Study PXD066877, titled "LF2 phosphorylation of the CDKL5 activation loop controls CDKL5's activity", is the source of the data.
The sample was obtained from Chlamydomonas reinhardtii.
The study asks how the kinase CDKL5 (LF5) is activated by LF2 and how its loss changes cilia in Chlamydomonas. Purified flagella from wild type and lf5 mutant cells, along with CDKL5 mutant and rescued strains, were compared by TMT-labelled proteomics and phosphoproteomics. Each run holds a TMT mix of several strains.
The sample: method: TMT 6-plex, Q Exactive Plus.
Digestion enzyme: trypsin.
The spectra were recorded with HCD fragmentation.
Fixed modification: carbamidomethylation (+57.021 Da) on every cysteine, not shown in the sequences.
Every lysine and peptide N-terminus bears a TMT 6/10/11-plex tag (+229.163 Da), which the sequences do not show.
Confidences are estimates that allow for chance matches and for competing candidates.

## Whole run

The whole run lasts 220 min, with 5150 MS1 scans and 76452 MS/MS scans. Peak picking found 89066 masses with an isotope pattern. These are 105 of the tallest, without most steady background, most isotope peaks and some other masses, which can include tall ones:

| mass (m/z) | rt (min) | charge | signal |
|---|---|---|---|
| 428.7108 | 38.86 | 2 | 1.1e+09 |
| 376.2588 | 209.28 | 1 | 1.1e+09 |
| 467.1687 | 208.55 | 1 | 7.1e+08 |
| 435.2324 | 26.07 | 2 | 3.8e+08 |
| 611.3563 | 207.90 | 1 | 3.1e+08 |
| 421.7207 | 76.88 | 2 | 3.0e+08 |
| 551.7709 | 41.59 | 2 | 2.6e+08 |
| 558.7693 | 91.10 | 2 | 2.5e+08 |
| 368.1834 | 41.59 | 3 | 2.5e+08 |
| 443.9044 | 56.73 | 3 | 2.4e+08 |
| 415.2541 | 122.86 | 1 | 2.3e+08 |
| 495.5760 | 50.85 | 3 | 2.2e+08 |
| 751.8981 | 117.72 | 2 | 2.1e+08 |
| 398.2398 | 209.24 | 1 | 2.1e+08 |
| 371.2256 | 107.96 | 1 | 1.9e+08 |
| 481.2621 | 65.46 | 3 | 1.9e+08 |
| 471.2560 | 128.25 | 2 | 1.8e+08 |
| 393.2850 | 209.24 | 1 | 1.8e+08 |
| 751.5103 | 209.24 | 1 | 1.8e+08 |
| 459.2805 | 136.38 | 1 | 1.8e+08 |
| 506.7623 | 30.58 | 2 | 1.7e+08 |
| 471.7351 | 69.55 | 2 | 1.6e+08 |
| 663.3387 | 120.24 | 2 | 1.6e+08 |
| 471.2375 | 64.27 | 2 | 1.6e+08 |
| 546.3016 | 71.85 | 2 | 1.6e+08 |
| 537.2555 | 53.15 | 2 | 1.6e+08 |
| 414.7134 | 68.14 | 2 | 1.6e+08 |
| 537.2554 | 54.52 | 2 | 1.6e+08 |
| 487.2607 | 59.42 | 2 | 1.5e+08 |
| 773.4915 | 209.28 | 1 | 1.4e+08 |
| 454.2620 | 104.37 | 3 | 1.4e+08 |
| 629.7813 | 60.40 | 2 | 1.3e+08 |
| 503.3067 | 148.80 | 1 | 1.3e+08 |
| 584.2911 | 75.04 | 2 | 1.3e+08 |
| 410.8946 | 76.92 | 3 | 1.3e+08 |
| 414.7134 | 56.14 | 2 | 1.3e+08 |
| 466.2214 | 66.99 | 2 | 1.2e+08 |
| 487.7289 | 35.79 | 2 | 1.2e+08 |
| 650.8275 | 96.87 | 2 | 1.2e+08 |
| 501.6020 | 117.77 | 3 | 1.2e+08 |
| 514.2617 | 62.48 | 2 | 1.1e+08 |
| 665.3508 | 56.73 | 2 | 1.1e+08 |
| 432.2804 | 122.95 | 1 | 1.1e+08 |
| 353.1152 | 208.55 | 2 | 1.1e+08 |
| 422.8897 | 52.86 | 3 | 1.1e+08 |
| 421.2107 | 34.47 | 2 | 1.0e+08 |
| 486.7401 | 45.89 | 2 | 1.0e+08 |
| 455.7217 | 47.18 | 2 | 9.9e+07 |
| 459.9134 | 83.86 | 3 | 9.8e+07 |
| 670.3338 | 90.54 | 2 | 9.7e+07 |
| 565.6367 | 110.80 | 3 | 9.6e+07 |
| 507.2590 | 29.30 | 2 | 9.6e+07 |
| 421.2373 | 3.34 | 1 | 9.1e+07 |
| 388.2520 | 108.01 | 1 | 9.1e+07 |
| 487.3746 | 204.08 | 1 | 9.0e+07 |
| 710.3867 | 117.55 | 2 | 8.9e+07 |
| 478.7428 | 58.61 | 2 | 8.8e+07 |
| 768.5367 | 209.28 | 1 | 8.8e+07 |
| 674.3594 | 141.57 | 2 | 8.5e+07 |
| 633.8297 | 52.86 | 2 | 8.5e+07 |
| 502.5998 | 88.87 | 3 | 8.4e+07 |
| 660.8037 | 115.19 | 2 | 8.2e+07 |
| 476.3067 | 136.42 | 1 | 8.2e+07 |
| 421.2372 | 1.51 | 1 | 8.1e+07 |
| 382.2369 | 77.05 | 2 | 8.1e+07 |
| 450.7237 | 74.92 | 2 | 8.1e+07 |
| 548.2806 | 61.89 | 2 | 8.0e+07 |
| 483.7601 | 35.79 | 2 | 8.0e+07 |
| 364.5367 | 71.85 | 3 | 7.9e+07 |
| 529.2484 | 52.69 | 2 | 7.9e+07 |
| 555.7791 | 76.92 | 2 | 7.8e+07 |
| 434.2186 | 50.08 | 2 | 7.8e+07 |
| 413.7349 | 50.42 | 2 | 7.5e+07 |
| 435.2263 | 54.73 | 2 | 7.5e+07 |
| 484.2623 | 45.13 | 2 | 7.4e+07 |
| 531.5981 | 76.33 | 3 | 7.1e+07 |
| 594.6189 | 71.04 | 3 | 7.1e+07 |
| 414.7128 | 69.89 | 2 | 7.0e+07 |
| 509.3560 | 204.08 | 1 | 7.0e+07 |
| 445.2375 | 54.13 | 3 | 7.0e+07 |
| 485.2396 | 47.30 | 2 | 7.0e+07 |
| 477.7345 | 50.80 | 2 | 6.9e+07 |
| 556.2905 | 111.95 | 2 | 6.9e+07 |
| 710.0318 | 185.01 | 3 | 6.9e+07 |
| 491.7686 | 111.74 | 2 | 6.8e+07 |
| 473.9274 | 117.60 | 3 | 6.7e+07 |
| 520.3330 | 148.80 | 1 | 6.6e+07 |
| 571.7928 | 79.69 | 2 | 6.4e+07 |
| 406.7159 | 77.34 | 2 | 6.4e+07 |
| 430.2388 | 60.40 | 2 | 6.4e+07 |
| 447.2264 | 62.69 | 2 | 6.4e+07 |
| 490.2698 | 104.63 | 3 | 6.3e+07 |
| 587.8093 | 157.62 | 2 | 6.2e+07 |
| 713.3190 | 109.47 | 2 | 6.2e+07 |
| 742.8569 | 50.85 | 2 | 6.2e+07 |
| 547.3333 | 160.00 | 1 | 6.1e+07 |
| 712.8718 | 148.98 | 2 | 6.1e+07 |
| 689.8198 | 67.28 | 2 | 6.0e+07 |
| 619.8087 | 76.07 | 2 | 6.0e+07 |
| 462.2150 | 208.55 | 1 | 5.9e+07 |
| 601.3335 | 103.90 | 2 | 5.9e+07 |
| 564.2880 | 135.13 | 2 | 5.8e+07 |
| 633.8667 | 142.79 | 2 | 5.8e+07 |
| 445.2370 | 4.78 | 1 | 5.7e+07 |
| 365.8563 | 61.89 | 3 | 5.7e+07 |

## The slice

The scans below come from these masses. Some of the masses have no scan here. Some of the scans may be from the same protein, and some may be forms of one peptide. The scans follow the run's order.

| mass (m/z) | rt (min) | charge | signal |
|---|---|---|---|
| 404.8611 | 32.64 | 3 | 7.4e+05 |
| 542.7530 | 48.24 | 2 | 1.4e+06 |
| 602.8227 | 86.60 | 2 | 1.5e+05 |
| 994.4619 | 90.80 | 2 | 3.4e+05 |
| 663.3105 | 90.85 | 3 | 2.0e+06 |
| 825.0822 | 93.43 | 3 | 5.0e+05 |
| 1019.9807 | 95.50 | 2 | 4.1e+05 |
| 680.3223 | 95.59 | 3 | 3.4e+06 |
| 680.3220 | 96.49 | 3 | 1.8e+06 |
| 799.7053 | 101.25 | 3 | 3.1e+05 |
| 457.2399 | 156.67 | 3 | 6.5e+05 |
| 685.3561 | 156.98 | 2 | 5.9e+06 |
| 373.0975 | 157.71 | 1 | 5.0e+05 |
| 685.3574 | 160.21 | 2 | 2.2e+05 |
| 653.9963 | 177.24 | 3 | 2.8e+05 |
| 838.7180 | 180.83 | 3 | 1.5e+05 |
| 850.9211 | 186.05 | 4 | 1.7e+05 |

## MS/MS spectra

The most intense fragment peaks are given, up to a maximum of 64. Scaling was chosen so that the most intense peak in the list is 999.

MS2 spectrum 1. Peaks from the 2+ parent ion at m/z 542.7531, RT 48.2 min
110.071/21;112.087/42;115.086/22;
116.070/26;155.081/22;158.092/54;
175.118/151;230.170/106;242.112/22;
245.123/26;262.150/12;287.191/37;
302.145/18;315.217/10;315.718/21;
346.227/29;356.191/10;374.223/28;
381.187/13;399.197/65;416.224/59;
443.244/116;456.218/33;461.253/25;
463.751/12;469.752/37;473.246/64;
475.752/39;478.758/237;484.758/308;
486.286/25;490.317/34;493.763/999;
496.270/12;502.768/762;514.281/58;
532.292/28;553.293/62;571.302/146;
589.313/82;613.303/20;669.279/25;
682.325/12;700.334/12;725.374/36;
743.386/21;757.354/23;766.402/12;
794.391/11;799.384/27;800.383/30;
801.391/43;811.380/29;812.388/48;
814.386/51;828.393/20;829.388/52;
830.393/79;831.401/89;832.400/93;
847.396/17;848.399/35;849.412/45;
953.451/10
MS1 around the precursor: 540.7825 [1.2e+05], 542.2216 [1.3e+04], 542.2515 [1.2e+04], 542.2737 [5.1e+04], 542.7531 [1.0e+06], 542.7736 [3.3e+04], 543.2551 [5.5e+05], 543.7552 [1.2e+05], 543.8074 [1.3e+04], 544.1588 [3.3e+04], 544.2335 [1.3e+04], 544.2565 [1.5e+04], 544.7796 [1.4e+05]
Top candidate: GSS[Phospho]AGPGSR - 98%
Source protein: AAA+ ATPase domain-containing protein (CHLRE_06g265950v5, A0A2K3DN16)
Peak assignments:
imm(R-NH3) 112.087
GP internal 155.081
y1-NH3 158.092
y1 175.118
intact tag 230.170
PGS internal 242.112
y2-NH3 245.123
y2 262.150
b1 287.191
y3-NH3 302.145
a2 346.227
b2 374.223
y4-NH3 399.197
y4 416.224
b3-H3PO4 443.244
y5-NH3 456.218
y5 473.246
prec-H3PO4^2+ 493.763
b4-H3PO4 514.281
b5-H3PO4 571.302
y7-H3PO4 613.303
b5 669.279
y8-H3PO4 700.334
b7-H3PO4 725.374

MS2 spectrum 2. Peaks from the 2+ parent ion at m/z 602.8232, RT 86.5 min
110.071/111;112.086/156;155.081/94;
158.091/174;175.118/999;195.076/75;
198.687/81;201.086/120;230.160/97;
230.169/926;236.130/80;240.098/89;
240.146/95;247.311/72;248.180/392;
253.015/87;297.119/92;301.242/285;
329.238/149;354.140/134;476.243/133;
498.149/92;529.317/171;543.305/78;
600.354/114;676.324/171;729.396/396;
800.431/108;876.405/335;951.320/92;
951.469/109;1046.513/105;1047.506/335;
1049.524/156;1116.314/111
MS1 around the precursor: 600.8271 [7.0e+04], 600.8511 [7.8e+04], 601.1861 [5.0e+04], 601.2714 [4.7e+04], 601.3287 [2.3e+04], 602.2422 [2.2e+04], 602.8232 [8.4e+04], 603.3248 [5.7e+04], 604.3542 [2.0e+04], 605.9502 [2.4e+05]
Top candidate: VAEAEATER - 99%
Source protein: AAA+ ATPase domain-containing protein (CHLRE_06g265950v5, A0A2K3DN16)
Peak assignments:
imm(R-NH3) 112.086
y1-NH3 158.091
y1 175.118
AE internal 201.086
intact tag 230.169
a1 301.242
b1 329.238
y4 476.243
b3 529.317
b4 600.354
y6 676.324
b5 729.396
b6 800.431
y8 876.405

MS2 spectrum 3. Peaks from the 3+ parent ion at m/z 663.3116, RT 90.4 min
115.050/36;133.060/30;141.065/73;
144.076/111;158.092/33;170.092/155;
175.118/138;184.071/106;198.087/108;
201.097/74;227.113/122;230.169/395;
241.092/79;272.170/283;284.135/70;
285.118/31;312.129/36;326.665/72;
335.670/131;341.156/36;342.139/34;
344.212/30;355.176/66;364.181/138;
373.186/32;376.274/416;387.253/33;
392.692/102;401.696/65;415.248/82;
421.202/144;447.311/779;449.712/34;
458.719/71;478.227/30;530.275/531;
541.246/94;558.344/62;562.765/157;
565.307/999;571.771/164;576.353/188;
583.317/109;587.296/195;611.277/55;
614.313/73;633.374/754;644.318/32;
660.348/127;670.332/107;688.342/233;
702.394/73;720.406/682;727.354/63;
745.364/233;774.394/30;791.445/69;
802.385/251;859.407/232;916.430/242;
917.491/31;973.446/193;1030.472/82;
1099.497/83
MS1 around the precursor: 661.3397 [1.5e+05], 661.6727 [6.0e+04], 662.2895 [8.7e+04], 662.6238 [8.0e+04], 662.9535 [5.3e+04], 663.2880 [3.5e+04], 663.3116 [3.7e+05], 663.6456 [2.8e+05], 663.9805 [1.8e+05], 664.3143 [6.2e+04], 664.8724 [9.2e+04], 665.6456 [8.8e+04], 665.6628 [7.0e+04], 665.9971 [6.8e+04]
Top candidate: GGADGTGGGGGGS[Phospho]ASGEAK - 99%
Source protein: AAA+ ATPase domain-containing protein (CHLRE_06g265950v5, A0A2K3DN16)
Peak assignments:
GG internal 115.050
intact tag 230.169
b2 344.212
y1 376.274
a3 387.253
b3 415.248
y2 447.311
b4 530.275
y3-H2O 558.344
y3 576.353
b5 587.296
y4 633.374
a6 660.348
b6-H2O 670.332
b6 688.342
y5-H2O 702.394
y5 720.406
b7-H2O 727.354
b7 745.364
a8 774.394
y6 791.445
b8 802.385
b9 859.407
b10 916.430
y8-H3PO4 917.491
b11 973.446
b12 1030.472
b13-H3PO4 1099.497

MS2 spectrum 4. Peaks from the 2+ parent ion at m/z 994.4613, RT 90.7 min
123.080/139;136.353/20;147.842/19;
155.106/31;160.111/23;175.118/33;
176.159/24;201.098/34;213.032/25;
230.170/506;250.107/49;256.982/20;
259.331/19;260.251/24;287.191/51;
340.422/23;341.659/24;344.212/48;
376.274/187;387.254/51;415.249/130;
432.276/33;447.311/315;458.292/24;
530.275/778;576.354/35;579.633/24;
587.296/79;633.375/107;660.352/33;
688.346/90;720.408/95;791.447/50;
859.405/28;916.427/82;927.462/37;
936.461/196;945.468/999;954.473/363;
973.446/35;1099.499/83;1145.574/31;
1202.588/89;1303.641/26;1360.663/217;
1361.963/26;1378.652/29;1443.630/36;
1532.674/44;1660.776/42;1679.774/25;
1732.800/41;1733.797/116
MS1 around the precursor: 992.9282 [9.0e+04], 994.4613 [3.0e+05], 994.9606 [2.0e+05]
The same neutral mass as scan 3, at another charge and at about the same time. Shared peaks include scan 3's b10, b11, y1, y2, y3, y4, y5 and y6.
Top candidate: GGADGTGGGGGGS[Phospho]ASGEAK - 99%
Source protein: AAA+ ATPase domain-containing protein (CHLRE_06g265950v5, A0A2K3DN16)
Peak assignments:
intact tag 230.170
b1 287.191
b2 344.212
y1 376.274
a3 387.254
b3 415.249
y2 447.311
b4 530.275
y3 576.354
b5 587.296
y4 633.375
a6 660.352
b6 688.346
y5 720.408
y6 791.447
b9 859.405
b10 916.427
prec-H3PO4^2+ 945.468
b11 973.446
b13-H3PO4 1099.499
y12-H3PO4 1145.574
y13-H3PO4 1202.588
y14-H3PO4 1303.641
y15-H3PO4 1360.663
b17-H3PO4 1443.630

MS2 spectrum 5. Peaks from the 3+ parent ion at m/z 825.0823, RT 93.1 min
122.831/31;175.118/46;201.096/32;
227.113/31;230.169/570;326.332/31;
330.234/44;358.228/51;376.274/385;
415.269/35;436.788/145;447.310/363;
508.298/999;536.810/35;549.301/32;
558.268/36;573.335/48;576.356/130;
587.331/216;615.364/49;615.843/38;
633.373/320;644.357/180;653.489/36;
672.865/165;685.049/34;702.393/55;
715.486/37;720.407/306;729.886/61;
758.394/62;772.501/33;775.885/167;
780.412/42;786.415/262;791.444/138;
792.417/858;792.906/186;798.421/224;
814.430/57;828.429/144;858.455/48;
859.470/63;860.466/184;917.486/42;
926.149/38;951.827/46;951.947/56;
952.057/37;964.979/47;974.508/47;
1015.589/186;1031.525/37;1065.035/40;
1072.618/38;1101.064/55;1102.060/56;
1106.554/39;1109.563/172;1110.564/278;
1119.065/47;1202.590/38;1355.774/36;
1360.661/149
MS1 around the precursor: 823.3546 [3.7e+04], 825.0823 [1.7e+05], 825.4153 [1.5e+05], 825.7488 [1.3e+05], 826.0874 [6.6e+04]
Against scan 3, this peptide measures about 485.31 Da heavier. The peaks in common include that scan's y1, y2, y3, y4, y5 and y6. Moved by the same mass: that scan's b4 to 1015.589 (b6 here), b5 to 1072.618 (b7 here).
Top candidate: QKGGADGTGGGGGGS[Phospho]ASGEAK - 99%
Source protein: AAA+ ATPase domain-containing protein (CHLRE_06g265950v5, A0A2K3DN16)
Peak assignments:
intact tag 230.169
a1 330.234
b1 358.228
y1 376.274
b4^2+ 415.269
y2 447.310
b6^2+ 508.298
b7^2+ 536.810
y3 576.356
b8^2+ 587.331
y4-H2O 615.364
b9^2+ 615.843
y4 633.373
b10^2+ 644.357
b11^2+ 672.865
y5-H2O 702.393
b2 715.486
y5 720.407
b13^2+ 729.886
b14^2+ 758.394
b3 772.501
y6 791.444
prec-H3PO4^3+ 792.417
b15-H3PO4^2+ 792.906
b16-H3PO4^2+ 828.429
y7-H3PO4 860.466
y8-H3PO4 917.486
b19-H3PO4^2+ 964.979
y9-H3PO4 974.508
b6 1015.589
y10-H3PO4 1031.525
b7 1072.618
y13-H3PO4 1202.590
y15-H3PO4 1360.661

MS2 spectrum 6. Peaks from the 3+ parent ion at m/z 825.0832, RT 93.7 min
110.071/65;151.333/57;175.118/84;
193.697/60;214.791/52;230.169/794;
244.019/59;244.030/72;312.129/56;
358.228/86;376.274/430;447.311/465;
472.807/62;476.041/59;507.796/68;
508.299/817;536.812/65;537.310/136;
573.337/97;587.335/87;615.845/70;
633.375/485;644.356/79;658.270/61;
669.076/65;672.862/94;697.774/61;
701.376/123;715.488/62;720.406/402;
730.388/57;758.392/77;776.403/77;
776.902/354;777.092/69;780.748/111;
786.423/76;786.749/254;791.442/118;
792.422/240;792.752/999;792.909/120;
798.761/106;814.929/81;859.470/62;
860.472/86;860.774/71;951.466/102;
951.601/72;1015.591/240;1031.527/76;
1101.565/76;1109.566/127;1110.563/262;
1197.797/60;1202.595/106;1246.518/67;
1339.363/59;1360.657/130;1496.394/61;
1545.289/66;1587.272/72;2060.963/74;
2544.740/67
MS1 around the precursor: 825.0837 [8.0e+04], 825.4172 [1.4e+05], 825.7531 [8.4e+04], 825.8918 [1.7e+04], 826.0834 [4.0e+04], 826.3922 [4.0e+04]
Same precursor as scan 5. Shared peaks include scan 5's b10^2+, b11^2+, b14^2+, y1, y2, y4, y5 and y6.
Top candidate: QKGGADGTGGGGGGS[Phospho]ASGEAK - 99%
Source protein: AAA+ ATPase domain-containing protein (CHLRE_06g265950v5, A0A2K3DN16)
Peak assignments:
intact tag 230.169
b1 358.228
y1 376.274
y2 447.311
b6^2+ 508.299
b7^2+ 536.812
b8^2+ 587.335
b9^2+ 615.845
y4 633.375
b10^2+ 644.356
b11^2+ 672.862
b12^2+ 701.376
b2 715.488
y5 720.406
b14^2+ 758.392
y6 791.442
prec-H3PO4^3+ 792.422
b15-H3PO4^2+ 792.909
y7-H3PO4 860.472
b6 1015.591
y10-H3PO4 1031.527
y13-H3PO4 1202.595
y15-H3PO4 1360.657

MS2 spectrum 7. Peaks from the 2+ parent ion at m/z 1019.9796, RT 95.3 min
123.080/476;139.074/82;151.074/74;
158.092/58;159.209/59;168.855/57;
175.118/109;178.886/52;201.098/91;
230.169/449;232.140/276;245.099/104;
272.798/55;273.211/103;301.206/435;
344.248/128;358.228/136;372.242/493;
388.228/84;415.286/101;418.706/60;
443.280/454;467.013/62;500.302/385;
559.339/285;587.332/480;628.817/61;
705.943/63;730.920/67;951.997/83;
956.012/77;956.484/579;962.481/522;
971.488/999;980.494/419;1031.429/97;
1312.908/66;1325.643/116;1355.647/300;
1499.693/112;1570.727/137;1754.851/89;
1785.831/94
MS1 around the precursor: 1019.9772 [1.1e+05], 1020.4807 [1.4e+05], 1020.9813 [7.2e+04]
Top candidate: AAAGSPGAS[Phospho]GGGAGGVAAGSSGR - 40% / AAAGSPGASGGGAGGVAAGSS[Phospho]GR - 30% / AAAGSPGASGGGAGGVAAGS[Phospho]SGR - 15%
Source protein: AAA+ ATPase domain-containing protein (CHLRE_06g265950v5, A0A2K3DN16)
Peak assignments (best match):
y1-NH3 158.092
y1 175.118
intact tag 230.169
y2 232.140
a1 273.211
b1 301.206
a2 344.248
b2 372.242
a3 415.286
b3 443.280
b4 500.302
a5 559.339
b5 587.332

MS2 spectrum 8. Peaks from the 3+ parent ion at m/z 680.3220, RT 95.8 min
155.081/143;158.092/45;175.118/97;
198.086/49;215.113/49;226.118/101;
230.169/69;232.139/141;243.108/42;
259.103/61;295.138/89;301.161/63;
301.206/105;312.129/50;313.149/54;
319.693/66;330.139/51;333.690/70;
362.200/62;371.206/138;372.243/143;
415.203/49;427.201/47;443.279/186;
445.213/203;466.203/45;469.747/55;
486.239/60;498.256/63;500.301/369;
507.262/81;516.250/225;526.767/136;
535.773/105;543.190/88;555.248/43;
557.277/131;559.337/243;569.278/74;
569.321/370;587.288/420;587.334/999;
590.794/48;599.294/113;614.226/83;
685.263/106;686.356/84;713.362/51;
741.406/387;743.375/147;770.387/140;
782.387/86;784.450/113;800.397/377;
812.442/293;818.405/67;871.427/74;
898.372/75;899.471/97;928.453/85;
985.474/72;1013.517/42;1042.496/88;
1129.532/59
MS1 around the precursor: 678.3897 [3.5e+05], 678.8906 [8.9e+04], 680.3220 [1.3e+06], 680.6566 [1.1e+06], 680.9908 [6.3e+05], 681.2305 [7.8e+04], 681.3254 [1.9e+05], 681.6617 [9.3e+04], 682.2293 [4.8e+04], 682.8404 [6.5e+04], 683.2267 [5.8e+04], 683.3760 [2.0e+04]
Top candidate: AAAGSPGASGGGAGGVAAGSS[Phospho]GR - 95%
Source protein: AAA+ ATPase domain-containing protein (CHLRE_06g265950v5, A0A2K3DN16)
Peak assignments:
PG internal 155.081
y1-NH3 158.092
y1 175.118
y2-NH3 215.113
PGA internal 226.118
intact tag 230.169
y2 232.139
GGGA internal 243.108
SGGG internal 259.103
y3-H3PO4 301.161
b1 301.206
AGSP internal 313.149
b2 372.243
b3 443.279
y5-H3PO4 445.213
b4 500.301
y6-H3PO4 516.250
y5 543.190
a5 559.337
b5-H2O 569.321
y7-H3PO4 587.288
b5 587.334
y6 614.226
y7 685.263
y8-H3PO4 686.356
b7 741.406
y9-H3PO4 743.375
a8 784.450
y10-H3PO4 800.397
b8 812.442
y11-H3PO4 871.427
y10 898.372
b9 899.471
y12-H3PO4 928.453
y13-H3PO4 985.474
b11 1013.517
y14-H3PO4 1042.496
y15-H3PO4 1129.532

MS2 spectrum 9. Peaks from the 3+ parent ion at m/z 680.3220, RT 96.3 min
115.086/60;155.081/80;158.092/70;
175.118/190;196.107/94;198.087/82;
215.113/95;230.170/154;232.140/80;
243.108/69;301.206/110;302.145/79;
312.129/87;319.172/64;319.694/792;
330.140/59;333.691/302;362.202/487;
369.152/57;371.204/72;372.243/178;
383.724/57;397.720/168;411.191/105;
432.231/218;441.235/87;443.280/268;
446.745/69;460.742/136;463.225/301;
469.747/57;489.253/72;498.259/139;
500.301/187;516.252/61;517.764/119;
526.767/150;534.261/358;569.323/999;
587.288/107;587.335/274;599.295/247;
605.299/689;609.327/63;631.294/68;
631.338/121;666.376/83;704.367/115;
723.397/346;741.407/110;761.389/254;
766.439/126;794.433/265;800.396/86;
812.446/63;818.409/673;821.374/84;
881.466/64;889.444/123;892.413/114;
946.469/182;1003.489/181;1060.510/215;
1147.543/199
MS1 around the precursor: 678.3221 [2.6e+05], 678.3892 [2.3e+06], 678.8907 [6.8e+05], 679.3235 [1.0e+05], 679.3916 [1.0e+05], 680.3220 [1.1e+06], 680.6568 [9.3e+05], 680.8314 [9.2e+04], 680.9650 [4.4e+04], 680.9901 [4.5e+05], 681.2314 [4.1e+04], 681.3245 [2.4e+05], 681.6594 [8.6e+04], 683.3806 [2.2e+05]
Same precursor as scan 8. A modification may sit on another residue here, which would move the fragments between the two sites. Shared peaks include scan 8's b1, b2, b3, b4, y1 and y2.
Top candidate: AAAGS[Phospho]PGASGGGAGGVAAGSSGR - 99%
Source protein: AAA+ ATPase domain-containing protein (CHLRE_06g265950v5, A0A2K3DN16)
Peak assignments:
PG internal 155.081
y1-NH3 158.092
y1 175.118
y2-NH3 215.113
intact tag 230.170
y2 232.140
GGGA internal 243.108
b1 301.206
y3-NH3 302.145
y3 319.172
b2 372.243
b3 443.280
y5 463.225
b4 500.301
y6-H2O 516.252
y6 534.261
b5-H3PO4 569.323
y7-H2O 587.288
y7 605.299
b6-H3PO4 666.376
y8 704.367
b7-H3PO4 723.397
y9 761.389
b8-H3PO4 794.433
y10-H2O 800.396
y10 818.409
b7 821.374
b9-H3PO4 881.466
y11 889.444
b8 892.413
y12 946.469
y13 1003.489
y14 1060.510
y15 1147.543

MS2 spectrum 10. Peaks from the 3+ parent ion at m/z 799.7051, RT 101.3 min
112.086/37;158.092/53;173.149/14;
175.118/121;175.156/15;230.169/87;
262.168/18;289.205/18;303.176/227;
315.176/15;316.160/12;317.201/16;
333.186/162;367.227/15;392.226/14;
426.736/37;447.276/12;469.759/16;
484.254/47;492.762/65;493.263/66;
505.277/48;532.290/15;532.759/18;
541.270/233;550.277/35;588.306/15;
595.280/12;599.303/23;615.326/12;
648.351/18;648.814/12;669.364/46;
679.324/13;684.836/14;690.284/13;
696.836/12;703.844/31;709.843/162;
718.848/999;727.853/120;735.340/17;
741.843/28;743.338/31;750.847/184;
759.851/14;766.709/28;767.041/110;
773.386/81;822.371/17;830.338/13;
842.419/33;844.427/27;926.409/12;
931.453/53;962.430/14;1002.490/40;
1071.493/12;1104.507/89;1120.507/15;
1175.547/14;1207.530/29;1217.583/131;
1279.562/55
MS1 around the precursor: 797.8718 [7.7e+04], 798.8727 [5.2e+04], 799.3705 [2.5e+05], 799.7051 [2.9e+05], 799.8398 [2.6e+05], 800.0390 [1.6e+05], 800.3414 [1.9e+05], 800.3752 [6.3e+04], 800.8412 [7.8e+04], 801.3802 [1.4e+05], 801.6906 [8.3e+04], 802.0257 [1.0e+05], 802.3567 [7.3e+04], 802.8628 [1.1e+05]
Top candidate: HRYPSNN[Deamidated]GS[Phospho]AASAGGAGLDAGR as its M+1 isotope - 85%
Source protein: AAA+ ATPase domain-containing protein (CHLRE_06g265950v5, A0A2K3DN16)
Peak assignments:
imm(R-NH3) 112.086
y1-NH3 158.092
y1 175.118
intact tag 230.169
b2^2+ 262.168
y3 303.176
b1 367.227
b4^2+ 392.226
b5-H2O^2+ 426.736
b6^2+ 492.762
b6^2+ 13C 493.263
b7-H2O^2+ 541.270
b7^2+ 550.277
y6 588.306
b10-H3PO4^2+ 648.814
b3-NH3 669.364
b12-H3PO4^2+ 727.853
prec-H3PO4^3+ 766.709
prec-H3PO4^3+ 13C 767.041
y9 773.386
y10 844.427
y11 931.453
y12 1002.490

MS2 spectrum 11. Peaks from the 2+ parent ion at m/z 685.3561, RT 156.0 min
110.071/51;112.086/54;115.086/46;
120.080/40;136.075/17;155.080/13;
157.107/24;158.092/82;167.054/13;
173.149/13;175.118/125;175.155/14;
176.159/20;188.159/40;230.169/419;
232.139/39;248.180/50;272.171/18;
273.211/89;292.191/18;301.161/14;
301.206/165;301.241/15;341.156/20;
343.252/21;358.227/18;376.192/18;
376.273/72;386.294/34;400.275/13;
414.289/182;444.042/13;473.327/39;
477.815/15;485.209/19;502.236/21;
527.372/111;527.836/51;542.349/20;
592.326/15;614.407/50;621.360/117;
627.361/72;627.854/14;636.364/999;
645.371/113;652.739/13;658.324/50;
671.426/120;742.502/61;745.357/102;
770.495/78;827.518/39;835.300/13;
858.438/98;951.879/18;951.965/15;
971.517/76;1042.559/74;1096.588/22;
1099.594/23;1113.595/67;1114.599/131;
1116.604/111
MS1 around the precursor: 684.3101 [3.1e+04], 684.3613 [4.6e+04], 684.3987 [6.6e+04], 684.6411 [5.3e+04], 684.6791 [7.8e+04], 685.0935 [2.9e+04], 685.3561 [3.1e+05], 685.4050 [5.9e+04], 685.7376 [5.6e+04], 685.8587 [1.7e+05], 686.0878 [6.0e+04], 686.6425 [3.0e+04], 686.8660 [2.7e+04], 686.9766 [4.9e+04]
Top candidate: ALLSGVGS[Phospho]GSGR - 60% / ALLSGVGSGS[Phospho]GR - 40%
Source protein: AAA+ ATPase domain-containing protein (CHLRE_06g265950v5, A0A2K3DN16)
Peak assignments (best match):
imm(R-NH3) 112.086
y1-H2O 157.107
y1-NH3 158.092
y1 175.118
intact tag 230.169
y2 232.139
a1 273.211
y3-H2O 301.161
b1 301.206
y4 376.192
a2 386.294
b2 414.289
y6-H3PO4 502.236
b3 527.372
b4 614.407
prec-H3PO4^2+ 636.364
y8-H3PO4 658.324
b5 671.426
a6 742.502
y9-H3PO4 745.357
b6 770.495
b7 827.518
y10-H3PO4 858.438
y11-H3PO4 971.517

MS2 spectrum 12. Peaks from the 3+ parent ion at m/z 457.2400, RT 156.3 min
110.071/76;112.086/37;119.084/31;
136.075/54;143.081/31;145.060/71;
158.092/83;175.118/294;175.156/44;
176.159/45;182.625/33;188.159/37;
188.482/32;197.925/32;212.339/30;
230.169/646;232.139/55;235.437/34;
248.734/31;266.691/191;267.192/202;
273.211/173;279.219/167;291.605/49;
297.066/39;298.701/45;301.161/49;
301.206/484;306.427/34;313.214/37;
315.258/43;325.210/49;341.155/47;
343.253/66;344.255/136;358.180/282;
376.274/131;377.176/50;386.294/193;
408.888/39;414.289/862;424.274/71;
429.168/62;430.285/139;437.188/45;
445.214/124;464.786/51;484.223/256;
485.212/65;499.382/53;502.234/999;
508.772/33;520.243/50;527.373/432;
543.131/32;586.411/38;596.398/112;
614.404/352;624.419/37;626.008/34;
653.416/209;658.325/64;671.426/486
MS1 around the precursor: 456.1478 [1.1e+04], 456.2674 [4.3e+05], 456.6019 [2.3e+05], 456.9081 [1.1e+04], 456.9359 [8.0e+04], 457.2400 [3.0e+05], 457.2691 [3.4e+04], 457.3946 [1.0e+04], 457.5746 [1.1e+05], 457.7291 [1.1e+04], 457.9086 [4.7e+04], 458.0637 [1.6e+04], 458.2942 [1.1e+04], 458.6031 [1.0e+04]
Top candidate: ALLSGVGSGS[Phospho]GR - 95%
Source protein: AAA+ ATPase domain-containing protein (CHLRE_06g265950v5, A0A2K3DN16)
Peak assignments:
imm(R-NH3) 112.086
SG internal 145.060
y1-NH3 158.092
y1 175.118
intact tag 230.169
y2 232.139
a1 273.211
y6-H2O^2+ 291.605
y3-H3PO4 301.161
b1 301.206
y4-H3PO4 358.180
a2 386.294
b2 414.289
y5-H3PO4 445.214
a3 499.382
y6-H3PO4 502.234
b3 527.373
a4 586.411
b4-H2O 596.398
b4 614.404
b5-H2O 653.416
y8-H3PO4 658.325
b5 671.426

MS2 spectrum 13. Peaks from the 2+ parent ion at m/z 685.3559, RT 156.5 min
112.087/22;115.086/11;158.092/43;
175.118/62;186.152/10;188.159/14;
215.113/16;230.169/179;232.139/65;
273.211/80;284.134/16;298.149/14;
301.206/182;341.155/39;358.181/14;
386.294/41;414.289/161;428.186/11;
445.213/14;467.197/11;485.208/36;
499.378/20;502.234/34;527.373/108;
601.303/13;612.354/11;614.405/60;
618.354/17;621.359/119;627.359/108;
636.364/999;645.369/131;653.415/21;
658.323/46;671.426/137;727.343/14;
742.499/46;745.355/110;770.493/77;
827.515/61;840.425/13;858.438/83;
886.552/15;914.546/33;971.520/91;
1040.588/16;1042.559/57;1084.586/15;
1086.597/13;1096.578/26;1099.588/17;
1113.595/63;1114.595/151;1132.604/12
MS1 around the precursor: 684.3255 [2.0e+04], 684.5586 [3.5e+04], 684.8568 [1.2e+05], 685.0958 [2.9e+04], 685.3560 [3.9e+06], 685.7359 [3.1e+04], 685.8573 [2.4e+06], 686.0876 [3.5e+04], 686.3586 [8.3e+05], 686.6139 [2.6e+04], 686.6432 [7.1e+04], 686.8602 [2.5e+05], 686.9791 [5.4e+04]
The same neutral mass as scan 12, at another charge and at about the same time. Shared peaks include that scan's b1, b2, b3, b4, b5, y1 and y2.
Top candidate: ALLSGVGSGS[Phospho]GR - 98%
Source protein: AAA+ ATPase domain-containing protein (CHLRE_06g265950v5, A0A2K3DN16)
Peak assignments:
imm(R-NH3) 112.087
y1-NH3 158.092
y1 175.118
y2-NH3 215.113
intact tag 230.169
y2 232.139
a1 273.211
b1 301.206
y4-H3PO4 358.181
a2 386.294
b2 414.289
y5-H3PO4 445.213
a3 499.378
y6-H3PO4 502.234
b3 527.373
y7-H3PO4 601.303
b4 614.405
prec-H3PO4^2+ 636.364
b5-H2O 653.415
y8-H3PO4 658.323
b5 671.426
a6 742.499
y9-H3PO4 745.355
b6 770.493
b7 827.515
y10-H3PO4 858.438
a8 886.552
b8 914.546
y11-H3PO4 971.520
b10-H3PO4 1040.588

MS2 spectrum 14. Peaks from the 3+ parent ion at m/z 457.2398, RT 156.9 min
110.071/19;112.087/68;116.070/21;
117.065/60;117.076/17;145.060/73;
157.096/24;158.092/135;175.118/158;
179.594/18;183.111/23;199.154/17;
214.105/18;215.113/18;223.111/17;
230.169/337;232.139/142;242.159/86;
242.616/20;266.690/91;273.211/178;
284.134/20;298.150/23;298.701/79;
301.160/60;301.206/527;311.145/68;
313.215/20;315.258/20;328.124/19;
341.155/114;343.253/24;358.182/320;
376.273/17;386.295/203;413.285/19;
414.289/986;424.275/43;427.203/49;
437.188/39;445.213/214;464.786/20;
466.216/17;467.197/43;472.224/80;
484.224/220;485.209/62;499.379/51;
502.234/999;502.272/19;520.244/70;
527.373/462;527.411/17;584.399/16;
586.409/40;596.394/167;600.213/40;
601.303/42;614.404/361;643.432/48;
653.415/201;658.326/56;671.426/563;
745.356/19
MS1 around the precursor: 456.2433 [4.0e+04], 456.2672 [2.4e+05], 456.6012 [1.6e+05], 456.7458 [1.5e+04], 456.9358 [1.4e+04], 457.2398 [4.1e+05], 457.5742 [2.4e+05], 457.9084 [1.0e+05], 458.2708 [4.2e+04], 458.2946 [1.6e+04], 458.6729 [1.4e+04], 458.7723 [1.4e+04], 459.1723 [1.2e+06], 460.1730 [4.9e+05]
Same neutral mass as scan 13, in a different charge state and at about the same time. Recurring here: that scan's b1, b2, b3, b4, b5, y1 and y2.
Top candidate: ALLSGVGSGS[Phospho]GR - 98%
Source protein: AAA+ ATPase domain-containing protein (CHLRE_06g265950v5, A0A2K3DN16)
Peak assignments:
imm(R-NH3) 112.087
SG-CO internal 117.065
SG internal 145.060
GV internal 157.096
y1-NH3 158.092
y1 175.118
y4-H3PO4^2+ 179.594
y2-NH3 215.113
y5-H3PO4^2+ 223.111
intact tag 230.169
y2 232.139
a1 273.211
y3-H3PO4 301.160
b1 301.206
y4-H3PO4 358.182
a2 386.295
b2 414.289
y5-H3PO4 445.213
a3 499.379
y6-H3PO4 502.234
b3 527.373
a4 586.409
b4-H2O 596.394
y6 600.213
y7-H3PO4 601.303
b4 614.404
a5 643.432
b5-H2O 653.415
y8-H3PO4 658.326
b5 671.426
y9-H3PO4 745.356

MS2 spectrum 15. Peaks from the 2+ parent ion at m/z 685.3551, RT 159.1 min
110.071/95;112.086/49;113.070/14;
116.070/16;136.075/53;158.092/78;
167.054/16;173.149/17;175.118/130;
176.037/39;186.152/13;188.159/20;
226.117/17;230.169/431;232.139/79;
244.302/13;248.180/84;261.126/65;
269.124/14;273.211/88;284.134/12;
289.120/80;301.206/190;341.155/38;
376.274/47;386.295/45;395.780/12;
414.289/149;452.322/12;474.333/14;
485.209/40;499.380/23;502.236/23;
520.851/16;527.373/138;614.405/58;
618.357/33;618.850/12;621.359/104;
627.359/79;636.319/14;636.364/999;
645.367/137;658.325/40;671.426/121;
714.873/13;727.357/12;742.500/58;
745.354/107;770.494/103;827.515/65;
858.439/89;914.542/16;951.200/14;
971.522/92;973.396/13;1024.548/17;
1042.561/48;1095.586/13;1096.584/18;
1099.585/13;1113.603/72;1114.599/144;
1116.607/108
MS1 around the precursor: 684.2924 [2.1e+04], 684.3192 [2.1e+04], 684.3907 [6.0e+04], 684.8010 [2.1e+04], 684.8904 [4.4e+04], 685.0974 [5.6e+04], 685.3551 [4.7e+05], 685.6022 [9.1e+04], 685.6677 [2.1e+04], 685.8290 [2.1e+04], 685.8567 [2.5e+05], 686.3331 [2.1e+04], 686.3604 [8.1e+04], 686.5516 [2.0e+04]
The same precursor as scan 13, but 3 min later. Shared peaks include that scan's b3, b4, b5, b6, b7, b8, y1 and y2.
Top candidate: ALLSGVGSGS[Phospho]GR - 90% / ALLSGVGS[Phospho]GSGR - 10%
Source protein: AAA+ ATPase domain-containing protein (CHLRE_06g265950v5, A0A2K3DN16)
Peak assignments (best match):
imm(R-NH3) 112.086
y1-NH3 158.092
y1 175.118
intact tag 230.169
y2 232.139
a1 273.211
b1 301.206
a2 386.295
b2 414.289
a3 499.380
y6-H3PO4 502.236
b3 527.373
b4 614.405
prec-H3PO4^2+ 636.364
y8-H3PO4 658.325
b5 671.426
a6 742.500
y9-H3PO4 745.354
b6 770.494
b7 827.515
y10-H3PO4 858.439
b8 914.542
y11-H3PO4 971.522

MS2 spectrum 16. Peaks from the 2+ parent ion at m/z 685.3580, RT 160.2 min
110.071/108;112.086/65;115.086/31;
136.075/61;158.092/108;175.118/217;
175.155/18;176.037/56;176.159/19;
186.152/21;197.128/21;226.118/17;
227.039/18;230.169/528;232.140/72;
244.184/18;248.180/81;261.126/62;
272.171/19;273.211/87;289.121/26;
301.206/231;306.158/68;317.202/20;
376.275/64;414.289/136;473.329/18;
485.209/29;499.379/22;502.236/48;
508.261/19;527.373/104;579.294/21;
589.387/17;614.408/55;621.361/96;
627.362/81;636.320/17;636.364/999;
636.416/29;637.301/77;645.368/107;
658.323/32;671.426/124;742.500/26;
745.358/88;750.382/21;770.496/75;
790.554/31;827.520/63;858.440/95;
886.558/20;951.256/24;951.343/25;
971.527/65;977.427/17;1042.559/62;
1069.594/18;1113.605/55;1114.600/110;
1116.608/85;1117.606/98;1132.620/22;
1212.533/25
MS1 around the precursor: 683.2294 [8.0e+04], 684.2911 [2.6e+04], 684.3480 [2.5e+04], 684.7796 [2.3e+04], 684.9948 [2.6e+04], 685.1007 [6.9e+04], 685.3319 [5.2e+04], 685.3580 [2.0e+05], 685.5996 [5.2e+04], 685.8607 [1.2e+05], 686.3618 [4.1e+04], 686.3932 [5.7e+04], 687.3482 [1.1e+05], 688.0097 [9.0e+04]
The same neutral mass as scan 12, in a different charge state, but 4 min later. The peaks in common include scan 12's b1, b2, b3, b4, b5, y1 and y2.
Top candidate: ALLSGVGSGS[Phospho]GR - 55% / ALLSGVGS[Phospho]GSGR - 40%
Source protein: AAA+ ATPase domain-containing protein (CHLRE_06g265950v5, A0A2K3DN16)
Peak assignments (best match):
imm(R-NH3) 112.086
y1-NH3 158.092
y1 175.118
intact tag 230.169
y2 232.140
a1 273.211
b1 301.206
b2 414.289
a3 499.379
y6-H3PO4 502.236
b3 527.373
b4 614.408
prec-H3PO4^2+ 636.364
y8-H3PO4 658.323
b5 671.426
a6 742.500
y9-H3PO4 745.358
b6 770.496
b7 827.520
y10-H3PO4 858.440
y11-H3PO4 971.527

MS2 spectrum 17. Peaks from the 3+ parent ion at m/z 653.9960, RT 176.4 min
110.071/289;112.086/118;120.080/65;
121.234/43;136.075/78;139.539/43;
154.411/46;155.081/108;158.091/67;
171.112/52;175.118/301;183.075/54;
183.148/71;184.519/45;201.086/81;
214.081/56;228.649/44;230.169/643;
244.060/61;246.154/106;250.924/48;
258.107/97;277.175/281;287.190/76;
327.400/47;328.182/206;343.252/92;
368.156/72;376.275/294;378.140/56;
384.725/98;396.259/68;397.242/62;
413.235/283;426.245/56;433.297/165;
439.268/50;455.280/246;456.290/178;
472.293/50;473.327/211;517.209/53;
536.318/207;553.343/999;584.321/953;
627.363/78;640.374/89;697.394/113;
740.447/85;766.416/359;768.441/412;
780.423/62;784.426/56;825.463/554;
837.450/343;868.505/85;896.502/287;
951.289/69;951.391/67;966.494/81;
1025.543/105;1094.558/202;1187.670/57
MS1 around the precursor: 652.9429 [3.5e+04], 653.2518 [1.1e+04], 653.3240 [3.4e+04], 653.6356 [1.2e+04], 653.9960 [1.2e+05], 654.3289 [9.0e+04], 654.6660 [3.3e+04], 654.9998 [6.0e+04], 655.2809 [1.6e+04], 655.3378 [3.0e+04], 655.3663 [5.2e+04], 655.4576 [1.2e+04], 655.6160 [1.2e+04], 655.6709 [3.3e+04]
Top candidate: GPAEALGAEAS[Phospho]GSPPLAR - 95%
Source protein: AAA+ ATPase domain-containing protein (CHLRE_06g265950v5, A0A2K3DN16)
Peak assignments:
imm(R-NH3) 112.086
y1-NH3 158.091
LG internal 171.112
y1 175.118
AE-H2O internal 183.075
AE internal 201.086
y4^2+ 228.649
intact tag 230.169
y2 246.154
GAE internal 258.107
y5^2+ 277.175
b1 287.190
y4-NH3 439.268
b3 455.280
y4 456.290
y5-NH3 536.318
y5 553.343
b4 584.321
y6 640.374
y7 697.394
a6 740.447
y8-H3PO4 766.416
b6 768.441
b7 825.463
y9-H3PO4 837.450
a8 868.505
b8 896.502
y10-H3PO4 966.494
b9 1025.543
y12-H3PO4 1094.558

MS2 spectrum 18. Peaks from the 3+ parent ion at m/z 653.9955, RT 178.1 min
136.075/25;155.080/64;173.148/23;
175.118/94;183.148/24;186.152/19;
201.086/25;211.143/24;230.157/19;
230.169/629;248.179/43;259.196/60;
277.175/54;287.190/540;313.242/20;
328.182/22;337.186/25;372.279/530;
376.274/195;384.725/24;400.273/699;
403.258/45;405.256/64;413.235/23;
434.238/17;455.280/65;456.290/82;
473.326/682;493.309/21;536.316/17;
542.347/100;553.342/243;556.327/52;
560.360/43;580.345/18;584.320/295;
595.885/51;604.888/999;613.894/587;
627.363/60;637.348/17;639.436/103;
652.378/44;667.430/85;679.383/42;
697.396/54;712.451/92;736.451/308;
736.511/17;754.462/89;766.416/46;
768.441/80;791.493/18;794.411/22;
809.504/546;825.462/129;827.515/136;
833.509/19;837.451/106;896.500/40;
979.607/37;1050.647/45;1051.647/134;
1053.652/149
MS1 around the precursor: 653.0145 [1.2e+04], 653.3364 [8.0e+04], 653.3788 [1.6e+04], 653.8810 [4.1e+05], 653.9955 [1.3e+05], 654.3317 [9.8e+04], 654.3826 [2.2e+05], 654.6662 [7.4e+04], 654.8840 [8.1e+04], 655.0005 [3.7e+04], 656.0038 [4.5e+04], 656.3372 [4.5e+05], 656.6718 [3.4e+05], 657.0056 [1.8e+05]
Same precursor as scan 17, but 2 min later. The peaks in common include that scan's b6, b7, b8, y1, y4, y5, y5^2+ and y7.
Top candidate: GPAEALGAEAS[Phospho]GSPPLAR - 80% / GPAEALGAEASGS[Phospho]PPLAR - 20%
Source protein: AAA+ ATPase domain-containing protein (CHLRE_06g265950v5, A0A2K3DN16)
Peak assignments (best match):
y1 175.118
intact tag 230.169
a1 259.196
y5^2+ 277.175
b1 287.190
b3 455.280
y4 456.290
y5-NH3 536.316
y5 553.342
a4 556.327
b4 584.320
b5-H2O 637.348
y7-H2O 679.383
y7 697.396
y8-H3PO4 766.416
b6 768.441
b7 825.462
y9-H3PO4 837.451
b8 896.500

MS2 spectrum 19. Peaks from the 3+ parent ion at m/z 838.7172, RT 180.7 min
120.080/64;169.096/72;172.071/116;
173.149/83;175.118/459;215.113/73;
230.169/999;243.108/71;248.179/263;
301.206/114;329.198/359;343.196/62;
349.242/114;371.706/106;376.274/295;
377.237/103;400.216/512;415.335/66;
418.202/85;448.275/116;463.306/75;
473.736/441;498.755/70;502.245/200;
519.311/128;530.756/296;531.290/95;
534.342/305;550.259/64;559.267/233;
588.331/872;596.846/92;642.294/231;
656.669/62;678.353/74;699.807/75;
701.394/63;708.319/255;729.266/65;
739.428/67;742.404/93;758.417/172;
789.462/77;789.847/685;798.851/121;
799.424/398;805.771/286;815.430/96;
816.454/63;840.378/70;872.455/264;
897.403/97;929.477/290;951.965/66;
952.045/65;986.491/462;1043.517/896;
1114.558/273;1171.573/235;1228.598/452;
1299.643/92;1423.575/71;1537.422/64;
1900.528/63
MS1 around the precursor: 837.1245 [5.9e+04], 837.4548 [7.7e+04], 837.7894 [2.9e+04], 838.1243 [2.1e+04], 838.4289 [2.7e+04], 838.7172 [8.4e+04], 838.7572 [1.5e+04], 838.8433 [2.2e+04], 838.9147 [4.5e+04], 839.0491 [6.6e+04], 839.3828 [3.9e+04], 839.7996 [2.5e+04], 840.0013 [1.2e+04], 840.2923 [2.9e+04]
Top candidate: FAAS[Phospho]PGGM[Oxidation]GGGAGGAGGGGGGGLLNER - 99%
Source protein: AAA+ ATPase domain-containing protein (CHLRE_06g265950v5, A0A2K3DN16)
Peak assignments:
imm(F) 120.080
GGG internal 172.071
y1 175.118
intact tag 230.169
GGGA internal 243.108
a1 349.242
b1 377.237
y3 418.202
b2 448.275
b3 519.311
y4 531.290
b4-H3PO4 588.331
y6 701.394
b6-H3PO4 742.404
y7 758.417
b7-H3PO4 799.424
y8 815.430
b6 840.378
y9 872.455
b7 897.403
y10 929.477
y11 986.491
y12 1043.517
y13 1114.558
y14 1171.573
y15 1228.598
y16 1299.643

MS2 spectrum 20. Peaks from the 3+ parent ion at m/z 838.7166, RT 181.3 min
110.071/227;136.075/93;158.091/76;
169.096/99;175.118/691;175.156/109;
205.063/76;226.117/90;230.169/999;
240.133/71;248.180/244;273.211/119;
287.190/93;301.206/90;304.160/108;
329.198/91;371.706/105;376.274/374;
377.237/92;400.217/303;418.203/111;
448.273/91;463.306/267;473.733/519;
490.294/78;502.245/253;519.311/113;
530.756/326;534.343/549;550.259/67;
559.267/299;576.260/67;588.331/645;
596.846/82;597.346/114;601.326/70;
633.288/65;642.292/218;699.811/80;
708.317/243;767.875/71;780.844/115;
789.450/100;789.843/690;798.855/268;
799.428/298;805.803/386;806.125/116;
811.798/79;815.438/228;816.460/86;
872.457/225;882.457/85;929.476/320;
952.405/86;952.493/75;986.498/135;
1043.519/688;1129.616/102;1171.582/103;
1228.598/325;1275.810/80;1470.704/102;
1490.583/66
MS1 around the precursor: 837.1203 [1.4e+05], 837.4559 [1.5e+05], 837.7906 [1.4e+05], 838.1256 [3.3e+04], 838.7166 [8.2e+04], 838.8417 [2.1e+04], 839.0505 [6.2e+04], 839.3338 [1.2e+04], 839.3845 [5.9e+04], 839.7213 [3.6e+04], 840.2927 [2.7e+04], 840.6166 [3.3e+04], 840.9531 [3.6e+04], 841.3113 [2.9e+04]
Same precursor as scan 19. Recurring here: that scan's y3, y8, y9, y10, y11, y12, y14 and y15.
Top candidate: FAAS[Phospho]PGGM[Oxidation]GGGAGGAGGGGGGGLLNER - 99%
Source protein: AAA+ ATPase domain-containing protein (CHLRE_06g265950v5, A0A2K3DN16)
Peak assignments:
y1-NH3 158.091
y1 175.118
intact tag 230.169
y2 304.160
b1 377.237
y3 418.203
b2 448.273
b3 519.311
b4-H3PO4 588.331
b7-H3PO4 799.428
y8 815.438
y9 872.457
y10 929.476
y11 986.498
y12 1043.519
y14 1171.582
y15 1228.598
y19 1470.704

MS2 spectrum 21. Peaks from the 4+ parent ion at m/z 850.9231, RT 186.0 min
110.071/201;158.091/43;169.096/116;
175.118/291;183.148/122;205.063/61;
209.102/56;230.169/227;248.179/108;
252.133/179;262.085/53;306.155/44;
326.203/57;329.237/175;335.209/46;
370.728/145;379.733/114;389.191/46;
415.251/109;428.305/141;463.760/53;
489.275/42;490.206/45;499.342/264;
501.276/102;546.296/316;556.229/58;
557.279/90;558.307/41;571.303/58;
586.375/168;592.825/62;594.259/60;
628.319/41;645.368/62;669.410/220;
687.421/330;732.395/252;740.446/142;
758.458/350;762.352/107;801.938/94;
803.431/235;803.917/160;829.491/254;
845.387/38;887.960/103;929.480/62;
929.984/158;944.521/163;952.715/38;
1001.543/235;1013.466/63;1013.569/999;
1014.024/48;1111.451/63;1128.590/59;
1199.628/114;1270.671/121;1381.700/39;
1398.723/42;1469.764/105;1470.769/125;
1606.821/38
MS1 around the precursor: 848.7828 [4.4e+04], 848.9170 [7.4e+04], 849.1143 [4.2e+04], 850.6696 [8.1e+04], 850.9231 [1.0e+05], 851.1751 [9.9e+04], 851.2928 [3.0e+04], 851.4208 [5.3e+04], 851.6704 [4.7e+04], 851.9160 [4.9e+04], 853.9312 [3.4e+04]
Top candidate: VVASTAADGM[Oxidation]GAPAT[Phospho]PAHAQAADPLASVGGSAVR as its M+1 isotope - 99%
Source protein: AAA+ ATPase domain-containing protein (CHLRE_06g265950v5, A0A2K3DN16)
Peak assignments:
imm(H) 110.071
y1-NH3 158.091
AP internal 169.096
y1 175.118
GM[Oxidation] internal 205.063
AH internal 209.102
intact tag 230.169
GM[Oxidation]G internal 262.085
PAH internal 306.155
b1 329.237
b2 428.305
y5 489.275
b3 499.342
y6 546.296
b4 586.375
y7 645.368
b5-H2O 669.410
b5 687.421
y8 732.395
b6-H2O 740.446
b6 758.458
y9 803.431
y17^2+ 803.917
b7 829.491
y19^2+ 887.960
y20-H3PO4^2+ 929.480
y20-H3PO4^2+ 13C 929.984
b8 944.521
b9 1001.543
y11 1013.569
y12 1128.590
y13 1199.628
y14 1270.671
y15-NH3 1381.700
y15 1398.723
y16 1469.764
y16 13C 1470.769
y17 1606.821

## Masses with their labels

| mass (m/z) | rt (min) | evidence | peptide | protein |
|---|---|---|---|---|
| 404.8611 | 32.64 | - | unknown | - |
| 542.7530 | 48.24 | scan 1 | GSS[Phospho]AGPGSR | AAA+ ATPase domain-containing protein (A0A2K3DN16) |
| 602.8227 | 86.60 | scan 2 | VAEAEATER | AAA+ ATPase domain-containing protein (A0A2K3DN16) |
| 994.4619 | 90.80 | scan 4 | GGADGTGGGGGGS[Phospho]ASGEAK | AAA+ ATPase domain-containing protein (A0A2K3DN16) |
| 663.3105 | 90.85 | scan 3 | GGADGTGGGGGGS[Phospho]ASGEAK | AAA+ ATPase domain-containing protein (A0A2K3DN16) |
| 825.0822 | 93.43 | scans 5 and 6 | QKGGADGTGGGGGGS[Phospho]ASGEAK | AAA+ ATPase domain-containing protein (A0A2K3DN16) |
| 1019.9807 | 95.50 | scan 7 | AAAGSPGAS[Phospho]GGGAGGVAAGSSGR (site uncertain) | AAA+ ATPase domain-containing protein (A0A2K3DN16) |
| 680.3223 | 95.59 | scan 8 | AAAGSPGASGGGAGGVAAGSS[Phospho]GR | AAA+ ATPase domain-containing protein (A0A2K3DN16) |
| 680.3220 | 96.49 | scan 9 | AAAGS[Phospho]PGASGGGAGGVAAGSSGR | AAA+ ATPase domain-containing protein (A0A2K3DN16) |
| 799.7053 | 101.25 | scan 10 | HRYPSNN[Deamidated]GS[Phospho]AASAGGAGLDAGR as its M+1 isotope | AAA+ ATPase domain-containing protein (A0A2K3DN16) |
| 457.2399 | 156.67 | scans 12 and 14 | ALLSGVGSGS[Phospho]GR | AAA+ ATPase domain-containing protein (A0A2K3DN16) |
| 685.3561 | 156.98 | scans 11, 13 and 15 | ALLSGVGSGS[Phospho]GR | AAA+ ATPase domain-containing protein (A0A2K3DN16) |
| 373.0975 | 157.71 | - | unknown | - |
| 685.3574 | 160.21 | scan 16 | ALLSGVGSGS[Phospho]GR (site uncertain) | AAA+ ATPase domain-containing protein (A0A2K3DN16) |
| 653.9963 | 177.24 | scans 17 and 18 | GPAEALGAEAS[Phospho]GSPPLAR | AAA+ ATPase domain-containing protein (A0A2K3DN16) |
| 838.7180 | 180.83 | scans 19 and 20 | FAAS[Phospho]PGGM[Oxidation]GGGAGGAGGGGGGGLLNER | AAA+ ATPase domain-containing protein (A0A2K3DN16) |
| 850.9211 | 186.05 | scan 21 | VVASTAADGM[Oxidation]GAPAT[Phospho]PAHAQAADPLASVGGSAVR as its M+1 isotope | AAA+ ATPase domain-containing protein (A0A2K3DN16) |

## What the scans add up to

- Scans 1, 2, 3, 4, 5, 6, 7, 8, 9, 10, 11, 12, 13, 14, 15, 16, 17, 18, 19, 20 and 21: 10 peptides of AAA+ ATPase domain-containing protein (CHLRE_06g265950v5, A0A2K3DN16). These scans cover residues 148-169, 2198-2224, 2455-2472, 3977-3985, 4949-4982, 5280-5288, 5294-5328 and 5508-5528 of its 5593 residues.